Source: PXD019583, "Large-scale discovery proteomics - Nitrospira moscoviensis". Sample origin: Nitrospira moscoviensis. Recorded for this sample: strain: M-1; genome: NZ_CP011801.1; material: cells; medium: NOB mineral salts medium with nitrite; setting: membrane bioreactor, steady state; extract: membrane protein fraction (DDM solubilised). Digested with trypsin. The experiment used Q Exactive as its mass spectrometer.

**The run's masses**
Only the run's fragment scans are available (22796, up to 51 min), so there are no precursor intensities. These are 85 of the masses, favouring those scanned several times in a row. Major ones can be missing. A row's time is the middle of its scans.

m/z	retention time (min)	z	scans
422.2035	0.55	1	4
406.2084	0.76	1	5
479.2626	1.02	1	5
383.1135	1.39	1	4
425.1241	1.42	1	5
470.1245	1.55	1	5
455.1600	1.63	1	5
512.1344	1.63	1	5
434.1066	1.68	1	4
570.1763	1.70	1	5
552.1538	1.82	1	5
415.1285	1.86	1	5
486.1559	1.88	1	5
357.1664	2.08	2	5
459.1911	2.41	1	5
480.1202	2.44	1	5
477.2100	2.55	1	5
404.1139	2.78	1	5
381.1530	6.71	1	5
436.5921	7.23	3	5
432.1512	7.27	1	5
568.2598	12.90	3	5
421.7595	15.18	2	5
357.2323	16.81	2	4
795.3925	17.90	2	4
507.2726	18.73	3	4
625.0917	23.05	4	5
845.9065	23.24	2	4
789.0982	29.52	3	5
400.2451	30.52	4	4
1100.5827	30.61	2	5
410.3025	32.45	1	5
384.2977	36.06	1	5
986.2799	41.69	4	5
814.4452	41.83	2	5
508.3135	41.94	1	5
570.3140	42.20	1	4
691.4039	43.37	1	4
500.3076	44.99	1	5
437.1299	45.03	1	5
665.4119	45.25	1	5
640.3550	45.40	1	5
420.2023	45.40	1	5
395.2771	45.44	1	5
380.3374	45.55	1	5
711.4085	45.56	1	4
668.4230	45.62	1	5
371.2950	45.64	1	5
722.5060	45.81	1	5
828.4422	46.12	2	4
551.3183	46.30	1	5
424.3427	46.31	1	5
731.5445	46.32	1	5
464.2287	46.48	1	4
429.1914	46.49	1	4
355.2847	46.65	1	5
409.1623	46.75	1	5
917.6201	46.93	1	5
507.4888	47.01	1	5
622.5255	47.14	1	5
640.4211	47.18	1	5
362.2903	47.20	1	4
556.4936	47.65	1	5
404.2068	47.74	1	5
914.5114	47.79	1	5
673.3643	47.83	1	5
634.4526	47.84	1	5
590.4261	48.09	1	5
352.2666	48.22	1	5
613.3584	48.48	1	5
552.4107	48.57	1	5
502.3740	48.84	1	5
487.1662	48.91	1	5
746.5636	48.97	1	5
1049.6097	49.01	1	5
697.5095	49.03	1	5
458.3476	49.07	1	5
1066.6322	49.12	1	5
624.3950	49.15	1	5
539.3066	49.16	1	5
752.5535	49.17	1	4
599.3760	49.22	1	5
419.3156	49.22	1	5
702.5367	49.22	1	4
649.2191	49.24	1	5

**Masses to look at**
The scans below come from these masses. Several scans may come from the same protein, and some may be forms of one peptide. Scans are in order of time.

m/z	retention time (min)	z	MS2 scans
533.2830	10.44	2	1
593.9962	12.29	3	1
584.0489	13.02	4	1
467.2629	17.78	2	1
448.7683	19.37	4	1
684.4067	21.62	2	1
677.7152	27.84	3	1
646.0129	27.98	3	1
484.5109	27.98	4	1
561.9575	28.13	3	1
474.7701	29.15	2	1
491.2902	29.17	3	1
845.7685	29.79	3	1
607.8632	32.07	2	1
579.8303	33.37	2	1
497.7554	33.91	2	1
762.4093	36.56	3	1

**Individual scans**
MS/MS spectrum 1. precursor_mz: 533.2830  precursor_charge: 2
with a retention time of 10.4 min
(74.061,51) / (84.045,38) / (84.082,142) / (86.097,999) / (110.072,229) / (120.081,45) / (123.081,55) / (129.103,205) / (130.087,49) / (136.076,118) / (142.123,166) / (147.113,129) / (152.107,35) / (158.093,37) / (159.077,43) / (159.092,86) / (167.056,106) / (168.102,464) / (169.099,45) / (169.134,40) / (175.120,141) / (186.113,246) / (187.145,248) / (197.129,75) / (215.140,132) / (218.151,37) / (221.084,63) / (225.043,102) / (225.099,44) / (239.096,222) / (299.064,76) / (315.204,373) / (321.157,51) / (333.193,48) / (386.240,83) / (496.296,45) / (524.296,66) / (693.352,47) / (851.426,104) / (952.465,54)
Fragment matches: 74.06 immonium T | 84.08 immonium K-NH3 | 86.10 immonium L/I | 129.10 y1-H2O | 130.09 y1-NH3 | 136.08 immonium Y | 147.11 y1 | 159.08 int(TG) | 169.10 int(AP) | 187.15 a2 | 197.13 b2-H2O | 215.14 b2 | 218.15 y2 | 315.20 y3 | 386.24 y4 | 693.35 y7 | 851.43 y9
Candidate: ITGTGSYAPAK [0.99]
Protein: Beta-ketoacyl-[acyl-carrier-protein] synthase III (fabH, A0A0K2G811)

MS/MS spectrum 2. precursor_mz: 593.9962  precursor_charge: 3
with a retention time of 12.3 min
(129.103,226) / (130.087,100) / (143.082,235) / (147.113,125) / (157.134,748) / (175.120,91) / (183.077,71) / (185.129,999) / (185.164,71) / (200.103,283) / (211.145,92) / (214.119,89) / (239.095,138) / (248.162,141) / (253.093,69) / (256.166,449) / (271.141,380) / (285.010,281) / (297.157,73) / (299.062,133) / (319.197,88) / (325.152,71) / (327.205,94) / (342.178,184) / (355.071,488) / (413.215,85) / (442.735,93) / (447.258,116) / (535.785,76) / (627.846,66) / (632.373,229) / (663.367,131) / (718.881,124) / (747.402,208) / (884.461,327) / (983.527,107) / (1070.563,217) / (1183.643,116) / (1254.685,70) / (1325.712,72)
Fragment matches: 129.10 y1-H2O | 130.09 y1-NH3 | 143.08 int(AA) | 147.11 y1 | 157.13 a2 | 185.13 b2 | 200.10 int(AQ) | 214.12 int(AAA) | 248.16 y2 | 253.09 int(HD) | 256.17 b3 | 271.14 int(AAQ) | 319.20 y3 | 327.21 b4 | 342.18 int(AAAQ) | 442.74 y9++ | 447.26 y5 | 535.79 y11++ | 627.85 y13++ | 632.37 y7 | 663.37 y14++ | 718.88 y15-NH3++ | 747.40 y8 | 884.46 y9 | 983.53 y10 | 1070.56 y11 | 1183.64 y12 | 1254.69 y13 | 1325.71 y14
Candidate: LAAAQAALSVHDGKGAATK [0.99]
Protein: Pyruvate, phosphate dikinase (ppdK, A0A0K2GF53)

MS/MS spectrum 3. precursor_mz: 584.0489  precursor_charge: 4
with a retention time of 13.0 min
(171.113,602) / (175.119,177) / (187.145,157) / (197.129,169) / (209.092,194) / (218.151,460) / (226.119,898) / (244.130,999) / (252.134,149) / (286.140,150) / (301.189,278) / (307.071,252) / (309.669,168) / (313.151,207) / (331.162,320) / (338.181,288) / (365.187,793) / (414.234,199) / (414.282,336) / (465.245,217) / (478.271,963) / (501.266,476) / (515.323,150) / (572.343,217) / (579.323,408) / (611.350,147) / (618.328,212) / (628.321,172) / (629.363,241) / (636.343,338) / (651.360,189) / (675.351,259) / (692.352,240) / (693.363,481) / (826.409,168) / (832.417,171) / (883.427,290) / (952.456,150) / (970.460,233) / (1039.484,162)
Fragment matches: nothing assigned
Candidate: unknown

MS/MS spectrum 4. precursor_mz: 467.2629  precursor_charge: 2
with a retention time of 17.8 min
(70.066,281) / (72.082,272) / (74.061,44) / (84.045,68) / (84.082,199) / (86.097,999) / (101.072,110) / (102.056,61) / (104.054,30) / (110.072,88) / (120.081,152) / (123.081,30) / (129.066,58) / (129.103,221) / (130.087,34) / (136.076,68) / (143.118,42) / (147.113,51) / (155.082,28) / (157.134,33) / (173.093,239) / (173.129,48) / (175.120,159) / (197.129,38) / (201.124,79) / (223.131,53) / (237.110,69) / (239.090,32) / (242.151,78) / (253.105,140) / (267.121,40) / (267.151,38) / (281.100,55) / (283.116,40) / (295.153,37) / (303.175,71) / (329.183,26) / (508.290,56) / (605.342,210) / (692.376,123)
Fragment matches: 70.07 immonium P | 72.08 immonium V | 86.10 immonium L/I | 101.07 a2 | 120.08 immonium F | 129.07 b2 | 173.13 int(LS-CO) | 175.12 y1 | 201.12 int(LS) | 242.15 b3 | 303.18 y5++ | 329.18 b4 | 508.29 y4 | 605.34 y5 | 692.38 y6
Candidate: GALSPSFVR [0.99]
Protein: Diaminopimelate epimerase (dapF, A0A0K2G7Y1)

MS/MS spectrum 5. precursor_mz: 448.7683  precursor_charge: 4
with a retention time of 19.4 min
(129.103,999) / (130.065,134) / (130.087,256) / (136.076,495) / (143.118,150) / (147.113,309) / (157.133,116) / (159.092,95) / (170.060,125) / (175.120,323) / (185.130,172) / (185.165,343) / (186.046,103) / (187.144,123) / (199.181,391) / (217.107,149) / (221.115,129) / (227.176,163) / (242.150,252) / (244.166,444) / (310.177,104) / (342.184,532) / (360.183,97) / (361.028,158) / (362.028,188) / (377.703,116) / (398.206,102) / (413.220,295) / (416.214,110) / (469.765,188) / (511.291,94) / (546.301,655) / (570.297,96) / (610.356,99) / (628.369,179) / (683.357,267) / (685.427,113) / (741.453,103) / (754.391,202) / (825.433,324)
Fragment matches: 175.12 y1 | 185.17 a2 | 342.18 y6++ | 377.70 y7++ | 413.22 y8++ | 416.21 int(KGET) | 469.77 y9++ | 546.30 y5 | 610.36 b6-H2O | 628.37 b6 | 683.36 y6 | 741.45 b7 | 754.39 y7 | 825.43 y8
Candidate: VLKGETILIAAHGNSLR [0.99]
Protein: 2,3-bisphosphoglycerate-dependent phosphoglycerate mutase (gpmA, A0A0K2G771)

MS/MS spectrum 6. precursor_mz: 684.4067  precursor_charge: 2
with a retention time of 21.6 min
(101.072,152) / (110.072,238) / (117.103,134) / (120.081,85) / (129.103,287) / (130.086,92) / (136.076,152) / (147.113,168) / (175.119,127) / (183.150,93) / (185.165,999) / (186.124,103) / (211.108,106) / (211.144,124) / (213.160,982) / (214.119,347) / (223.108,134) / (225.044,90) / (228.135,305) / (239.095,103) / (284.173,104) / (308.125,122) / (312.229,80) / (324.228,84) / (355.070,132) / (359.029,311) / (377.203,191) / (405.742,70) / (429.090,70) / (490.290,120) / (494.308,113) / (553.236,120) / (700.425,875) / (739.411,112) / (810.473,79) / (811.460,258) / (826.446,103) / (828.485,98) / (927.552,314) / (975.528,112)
Fragment matches: nothing assigned
Candidate: unidentified

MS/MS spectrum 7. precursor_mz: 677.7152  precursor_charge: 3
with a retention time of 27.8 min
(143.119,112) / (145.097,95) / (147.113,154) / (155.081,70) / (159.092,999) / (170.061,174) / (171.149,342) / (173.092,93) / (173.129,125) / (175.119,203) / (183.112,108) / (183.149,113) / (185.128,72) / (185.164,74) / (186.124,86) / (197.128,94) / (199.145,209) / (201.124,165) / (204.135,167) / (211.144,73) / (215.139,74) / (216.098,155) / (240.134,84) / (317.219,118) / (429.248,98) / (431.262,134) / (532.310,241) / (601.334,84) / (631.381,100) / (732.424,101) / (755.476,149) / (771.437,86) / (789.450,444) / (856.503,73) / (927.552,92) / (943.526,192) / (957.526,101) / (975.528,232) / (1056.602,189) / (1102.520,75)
Fragment matches: 145.10 int(TA-CO) | 147.11 y1 | 155.08 int(TA-H2O) | 159.09 immonium W | 171.15 int(VV-CO) | 173.09 int(TA) | 173.13 int(VT-CO) | 183.11 int(VT-H2O) | 186.12 b2 | 199.15 int(VV) | 201.12 int(VT) | 204.14 y2 | 216.10 int(TN) | 317.22 y3 | 429.25 b4 | 431.26 y4 | 532.31 y5 | 631.38 y6 | 732.42 y7 | 771.44 y8-H2O | 789.45 y8 | 943.53 b10 | 957.53 y9-H2O | 975.53 y9 | 1056.60 b11
Candidate: KGDKVVTASGIWGTVTNLGK [0.99]
Protein: Sec translocon accessory complex subunit YajC (yajC, A0A0K2GGF7)

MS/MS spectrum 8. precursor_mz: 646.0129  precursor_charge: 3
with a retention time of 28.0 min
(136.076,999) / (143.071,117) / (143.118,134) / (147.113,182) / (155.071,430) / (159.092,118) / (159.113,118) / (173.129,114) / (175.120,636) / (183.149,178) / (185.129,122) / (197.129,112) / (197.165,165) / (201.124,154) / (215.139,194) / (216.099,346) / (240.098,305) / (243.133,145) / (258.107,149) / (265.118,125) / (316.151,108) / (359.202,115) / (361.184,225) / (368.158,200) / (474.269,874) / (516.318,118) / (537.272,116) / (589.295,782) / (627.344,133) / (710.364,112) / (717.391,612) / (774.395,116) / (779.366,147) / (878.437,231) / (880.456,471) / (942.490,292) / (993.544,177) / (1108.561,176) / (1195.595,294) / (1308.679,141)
Fragment matches: 136.08 immonium Y | 173.13 int(LS-CO) | 175.12 y1 | 201.12 int(LS) | 215.14 int(LE-CO) | 240.10 int(EQ-H2O) | 243.13 int(LE) | 258.11 int(EQ) | 316.15 int(LSD) | 359.20 y6++ | 361.18 y3 | 474.27 y4 | 589.30 y5 | 627.34 b5 | 710.36 y12-NH3++ | 717.39 y6 | 774.40 y13-NH3++ | 880.46 y7 | 942.49 b8 | 993.54 y8 | 1108.56 y9 | 1195.60 y10 | 1308.68 y11
Candidate: KLEQQLSDLYKDIGER as its M+1 isotope [0.99]
Protein: Uncharacterized protein (NITMOv2_1328, A0A0K2G9V9)

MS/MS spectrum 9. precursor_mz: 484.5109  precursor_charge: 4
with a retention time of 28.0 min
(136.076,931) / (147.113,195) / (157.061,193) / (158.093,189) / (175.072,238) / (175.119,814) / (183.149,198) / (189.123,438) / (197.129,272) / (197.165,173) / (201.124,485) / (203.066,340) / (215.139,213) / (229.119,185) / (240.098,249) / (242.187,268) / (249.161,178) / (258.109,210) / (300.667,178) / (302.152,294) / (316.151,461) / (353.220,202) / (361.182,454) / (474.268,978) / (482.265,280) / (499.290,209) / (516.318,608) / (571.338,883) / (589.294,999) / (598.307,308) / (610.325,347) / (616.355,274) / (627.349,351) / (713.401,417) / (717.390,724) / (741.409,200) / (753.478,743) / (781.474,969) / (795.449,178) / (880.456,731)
Fragment matches: 136.08 immonium Y | 158.09 y1-NH3 | 175.07 int(SD-CO) | 175.12 y1 | 201.12 int(LS) | 203.07 int(SD) | 229.12 int(DL) | 240.10 int(EQ-H2O) | 242.19 b2 | 258.11 int(EQ) | 316.15 int(LSD) | 353.22 b3-H2O | 361.18 y3 | 474.27 y4 | 482.27 b4-NH3 | 499.29 b4 | 589.29 y5 | 598.31 y10++ | 610.33 b5-NH3 | 627.35 b5 | 717.39 y6 | 880.46 y7
Candidate: KLEQQLSDLYKDIGER [0.99]
Protein: Uncharacterized protein (NITMOv2_1328, A0A0K2G9V9)

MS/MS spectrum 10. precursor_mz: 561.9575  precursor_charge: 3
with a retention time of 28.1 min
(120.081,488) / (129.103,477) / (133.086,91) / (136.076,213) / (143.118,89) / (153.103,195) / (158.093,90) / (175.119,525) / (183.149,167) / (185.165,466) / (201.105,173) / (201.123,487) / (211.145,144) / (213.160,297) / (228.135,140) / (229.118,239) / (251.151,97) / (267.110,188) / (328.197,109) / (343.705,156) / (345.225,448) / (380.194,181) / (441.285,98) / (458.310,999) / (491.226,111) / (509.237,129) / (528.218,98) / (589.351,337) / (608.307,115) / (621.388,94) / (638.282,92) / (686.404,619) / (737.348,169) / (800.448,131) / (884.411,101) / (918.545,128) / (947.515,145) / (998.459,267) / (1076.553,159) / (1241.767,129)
Fragment matches: 120.08 immonium F | 158.09 y1-NH3 | 175.12 y1 | 201.12 a2 | 229.12 b2 | 251.15 int(LH) | 267.11 int(HE) | 328.20 y3-NH3 | 343.71 y6++ | 345.23 y3 | 380.19 int(ELH) | 441.29 y4-NH3 | 458.31 y4 | 509.24 int(EELH) | 528.22 int(HEFN) | 589.35 y5 | 608.31 b5 | 686.40 y6 | 737.35 b6 | 800.45 y7 | 884.41 b7 | 947.52 y8 | 998.46 b8 | 1076.55 y9
Candidate: VEELHEFNPMLGLR [0.99]
Protein: Pyruvate, phosphate dikinase (ppdK, A0A0K2GF53)

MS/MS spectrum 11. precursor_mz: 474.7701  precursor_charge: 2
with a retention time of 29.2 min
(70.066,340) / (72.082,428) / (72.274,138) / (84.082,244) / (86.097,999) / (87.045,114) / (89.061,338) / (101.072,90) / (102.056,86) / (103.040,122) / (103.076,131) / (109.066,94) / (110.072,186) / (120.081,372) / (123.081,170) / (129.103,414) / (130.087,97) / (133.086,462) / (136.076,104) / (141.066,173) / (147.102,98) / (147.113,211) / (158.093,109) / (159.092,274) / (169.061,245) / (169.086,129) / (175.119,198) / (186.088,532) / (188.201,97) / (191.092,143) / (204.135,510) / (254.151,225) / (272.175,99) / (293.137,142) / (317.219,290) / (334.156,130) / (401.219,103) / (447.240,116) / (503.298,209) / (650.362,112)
Fragment matches: 84.08 immonium K-NH3 | 86.10 immonium L/I | 120.08 immonium F | 129.10 y1-H2O | 130.09 y1-NH3 | 147.11 y1 | 158.09 a2 | 159.09 immonium W | 169.06 b2-NH3 | 186.09 b2 | 204.14 y2 | 317.22 y3 | 334.16 int(FW) | 447.24 int(LFW) | 503.30 y4 | 650.36 y5
Candidate: ANLFWLGK [0.99]
Protein: sulfate adenylyltransferase (cysNC, A0A0K2G723)

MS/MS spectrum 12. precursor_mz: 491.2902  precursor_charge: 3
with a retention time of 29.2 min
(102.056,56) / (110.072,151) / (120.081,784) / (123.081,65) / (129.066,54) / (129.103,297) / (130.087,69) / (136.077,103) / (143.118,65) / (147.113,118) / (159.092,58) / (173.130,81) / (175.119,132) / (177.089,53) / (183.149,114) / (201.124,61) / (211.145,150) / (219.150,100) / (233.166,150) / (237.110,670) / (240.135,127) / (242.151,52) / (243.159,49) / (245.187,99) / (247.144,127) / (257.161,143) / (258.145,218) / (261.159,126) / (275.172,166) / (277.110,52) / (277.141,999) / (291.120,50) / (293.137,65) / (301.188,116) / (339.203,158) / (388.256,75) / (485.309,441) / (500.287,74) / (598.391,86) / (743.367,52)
Fragment matches: 102.06 a1 | 120.08 immonium F | 129.10 y1-H2O | 130.09 y1-NH3 | 147.11 y1 | 240.14 b2-H2O | 243.16 y4++ | 257.16 y2-H2O | 258.15 b2 | 275.17 y2 | 339.20 int(PLQ) | 388.26 y3 | 485.31 y4 | 500.29 b4-H2O | 598.39 y5 | 743.37 b6-H2O
Candidate: EKFLDQLLPLQK [0.99]
Protein: Pyruvate, phosphate dikinase (ppdK, A0A0K2GF53)

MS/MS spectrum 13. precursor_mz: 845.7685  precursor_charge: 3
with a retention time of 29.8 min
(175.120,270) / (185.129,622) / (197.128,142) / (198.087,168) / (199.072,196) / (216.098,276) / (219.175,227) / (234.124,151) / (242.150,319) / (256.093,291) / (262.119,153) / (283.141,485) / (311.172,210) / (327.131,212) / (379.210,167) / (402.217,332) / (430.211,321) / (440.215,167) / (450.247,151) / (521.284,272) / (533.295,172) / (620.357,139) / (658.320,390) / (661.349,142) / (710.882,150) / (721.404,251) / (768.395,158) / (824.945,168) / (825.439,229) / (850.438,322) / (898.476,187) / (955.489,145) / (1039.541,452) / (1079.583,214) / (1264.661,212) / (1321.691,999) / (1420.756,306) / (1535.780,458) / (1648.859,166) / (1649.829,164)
Fragment matches: 175.12 y1 | 185.13 b2 | 198.09 int(AGS-H2O) | 216.10 int(AGS) | 234.12 int(NF-CO) | 242.15 b3 | 262.12 int(NF) | 283.14 int(PAN) | 311.17 b4-H2O | 379.21 y3 | 430.21 int(PANF) | 440.22 b5-H2O | 450.25 y4 | 521.28 y5 | 620.36 y6 | 658.32 int(PANFLD) | 661.35 y14++ | 710.88 y15++ | 721.40 y7 | 768.40 y16++ | 824.95 y17++ | 850.44 y8 | 898.48 y18++ | 955.49 y19++ | 1039.54 y21++ | 1079.58 y10 | 1264.66 y13 | 1321.69 y14 | 1420.76 y15 | 1535.78 y16 | 1648.86 y17
Candidate: LAGSEPANFLDVGGGATKETVAAGFR [0.99]
Protein: Succinate--CoA ligase [ADP-forming] subunit beta (sucC, A0A0K2G945)

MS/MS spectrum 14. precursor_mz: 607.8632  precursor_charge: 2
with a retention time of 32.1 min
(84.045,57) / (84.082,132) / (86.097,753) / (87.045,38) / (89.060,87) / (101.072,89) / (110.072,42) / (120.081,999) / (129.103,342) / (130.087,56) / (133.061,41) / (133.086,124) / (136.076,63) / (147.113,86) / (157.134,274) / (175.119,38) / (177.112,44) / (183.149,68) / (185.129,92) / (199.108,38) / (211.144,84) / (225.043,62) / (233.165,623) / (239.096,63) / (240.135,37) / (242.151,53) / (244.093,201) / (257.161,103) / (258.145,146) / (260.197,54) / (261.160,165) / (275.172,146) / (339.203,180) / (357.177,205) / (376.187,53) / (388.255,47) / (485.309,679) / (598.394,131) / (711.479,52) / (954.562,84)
Compared with scan 12, this peptide measures about 257.14 Da lighter. Shared peaks include scan 12's y1, y2, y3, y4 and y5.
Fragment matches: 84.05 immonium Q-NH3 | 84.08 immonium K-NH3 | 86.10 immonium L/I | 101.07 immonium Q | 120.08 immonium F | 129.10 y1-H2O | 130.09 y1-NH3 | 147.11 y1 | 183.15 int(LP-CO) | 211.14 int(LP) | 233.17 a2 | 242.15 int(QL) | 244.09 int(DQ) | 257.16 y2-H2O | 258.15 y2-NH3 | 261.16 b2 | 275.17 y2 | 339.20 int(PLQ) | 357.18 int(LDQ) | 376.19 b3 | 388.26 y3 | 485.31 y4 | 598.39 y5 | 711.48 y6 | 954.56 y8
Candidate: FLDQLLPLQK [0.99]
Protein: Pyruvate, phosphate dikinase (ppdK, A0A0K2GF53)

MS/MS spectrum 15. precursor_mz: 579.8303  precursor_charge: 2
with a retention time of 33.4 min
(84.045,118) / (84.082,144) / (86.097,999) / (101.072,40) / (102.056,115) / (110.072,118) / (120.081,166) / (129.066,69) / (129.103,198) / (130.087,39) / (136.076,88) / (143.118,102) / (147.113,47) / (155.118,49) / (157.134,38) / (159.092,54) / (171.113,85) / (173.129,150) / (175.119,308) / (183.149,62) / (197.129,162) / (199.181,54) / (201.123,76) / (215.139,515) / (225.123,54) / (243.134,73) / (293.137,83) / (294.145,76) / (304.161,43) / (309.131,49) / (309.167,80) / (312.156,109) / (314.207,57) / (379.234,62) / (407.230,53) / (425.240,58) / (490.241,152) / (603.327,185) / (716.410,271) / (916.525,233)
Fragment matches: 84.05 immonium E-H2O | 86.10 immonium L/I | 102.06 a1 | 159.09 immonium W | 173.13 int(IS-CO) | 175.12 y1 | 201.12 int(IS) | 215.14 a2 | 225.12 b2-H2O | 243.13 b2 | 304.16 y2 | 312.16 b3-H2O | 314.21 int(ISI) | 425.24 b4-H2O | 490.24 y3 | 603.33 y4 | 716.41 y5 | 916.53 y7
Candidate: EISILIWER [0.99]
Protein: Diaminopimelate epimerase (dapF, A0A0K2G7Y1)

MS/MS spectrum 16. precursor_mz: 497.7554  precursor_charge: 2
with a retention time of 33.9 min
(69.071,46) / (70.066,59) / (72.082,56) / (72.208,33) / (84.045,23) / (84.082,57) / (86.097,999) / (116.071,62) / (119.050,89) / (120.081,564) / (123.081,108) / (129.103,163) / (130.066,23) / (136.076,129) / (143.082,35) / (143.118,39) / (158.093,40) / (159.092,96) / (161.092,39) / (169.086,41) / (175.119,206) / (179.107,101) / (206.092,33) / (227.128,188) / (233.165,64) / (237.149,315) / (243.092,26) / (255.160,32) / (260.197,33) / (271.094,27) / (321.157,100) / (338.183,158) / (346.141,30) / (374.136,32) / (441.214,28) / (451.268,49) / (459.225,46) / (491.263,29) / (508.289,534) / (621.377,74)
Fragment matches: 84.05 a1 | 86.10 immonium L/I | 120.08 immonium F | 136.08 immonium Y | 158.09 y1-NH3 | 175.12 y1 | 321.16 y2-NH3 | 338.18 y2 | 346.14 a3 | 374.14 b3 | 451.27 y3 | 491.26 y4-NH3 | 508.29 y4 | 621.38 y5
Candidate: [Gln->pyro-Glu]-QDFIGLYR [0.99]
Protein: Pyruvate, phosphate dikinase (ppdK, A0A0K2GF53)

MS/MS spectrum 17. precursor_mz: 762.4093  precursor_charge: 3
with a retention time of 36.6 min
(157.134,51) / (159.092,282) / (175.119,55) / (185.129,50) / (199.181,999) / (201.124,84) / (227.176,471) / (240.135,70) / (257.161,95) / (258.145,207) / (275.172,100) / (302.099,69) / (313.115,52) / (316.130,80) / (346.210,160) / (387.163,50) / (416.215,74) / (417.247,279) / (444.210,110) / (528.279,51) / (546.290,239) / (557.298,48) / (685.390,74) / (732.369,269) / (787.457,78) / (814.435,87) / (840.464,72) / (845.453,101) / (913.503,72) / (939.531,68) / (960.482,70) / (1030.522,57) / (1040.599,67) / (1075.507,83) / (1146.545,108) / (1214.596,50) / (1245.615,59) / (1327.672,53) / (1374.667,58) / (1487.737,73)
Fragment matches: 157.13 int(LA-CO) | 159.09 immonium W | 185.13 int(LA) | 199.18 a2 | 227.18 b2 | 257.16 y2-H2O | 258.15 y2-NH3 | 275.17 y2 | 302.10 int(ADD) | 316.13 int(WE) | 346.21 y3 | 417.25 y4 | 528.28 y5-H2O | 546.29 y5 | 557.30 b6 | 732.37 y6 | 845.45 y7 | 960.48 y8 | 1040.60 b10 | 1075.51 y9 | 1146.55 y10 | 1245.62 y11 | 1374.67 y12 | 1487.74 y13
Candidate: LLADSGLKLEVADDLWEAAQK [0.99]
Protein: Succinate--CoA ligase [ADP-forming] subunit beta (sucC, A0A0K2G945)

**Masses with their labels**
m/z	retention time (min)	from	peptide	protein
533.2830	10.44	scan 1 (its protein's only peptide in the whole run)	ITGTGSYAPAK	fabH (rests on one peptide)
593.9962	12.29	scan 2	LAAAQAALSVHDGKGAATK	ppdK
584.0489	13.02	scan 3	unknown	-
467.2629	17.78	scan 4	GALSPSFVR	dapF
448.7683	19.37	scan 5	VLKGETILIAAHGNSLR	gpmA
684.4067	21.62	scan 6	unknown	-
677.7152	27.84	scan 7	KGDKVVTASGIWGTVTNLGK	yajC
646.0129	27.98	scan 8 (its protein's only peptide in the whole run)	KLEQQLSDLYKDIGER as its M+1 isotope	Uncharacterized protein (A0A0K2G9V9) (rests on one peptide)
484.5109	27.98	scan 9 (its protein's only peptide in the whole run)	KLEQQLSDLYKDIGER	Uncharacterized protein (A0A0K2G9V9) (rests on one peptide)
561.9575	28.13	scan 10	VEELHEFNPMLGLR	ppdK
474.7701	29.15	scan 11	ANLFWLGK	cysNC
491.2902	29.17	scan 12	EKFLDQLLPLQK	ppdK
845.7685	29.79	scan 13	LAGSEPANFLDVGGGATKETVAAGFR	sucC
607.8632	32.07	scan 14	FLDQLLPLQK	ppdK
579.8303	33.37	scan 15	EISILIWER	dapF
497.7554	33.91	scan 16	[Gln->pyro-Glu]-QDFIGLYR	ppdK
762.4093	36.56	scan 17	LLADSGLKLEVADDLWEAAQK	sucC

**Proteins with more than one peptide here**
- Scans 2, 10, 12, 14 and 16: 5 peptides of Pyruvate, phosphate dikinase (ppdK, A0A0K2GF53). These scans cover residues 606-625, 678-691 and 889-907 of its 935 residues.
- Scans 4 and 15: 2 peptides of Diaminopimelate epimerase (dapF, A0A0K2G7Y1). These scans cover residues 210-218 and 278-286 of its 289 residues.
- Scans 13 and 17: 2 peptides of Succinate--CoA ligase [ADP-forming] subunit beta (sucC, A0A0K2G945). These scans cover residues 281-306 and 363-383 of its 392 residues.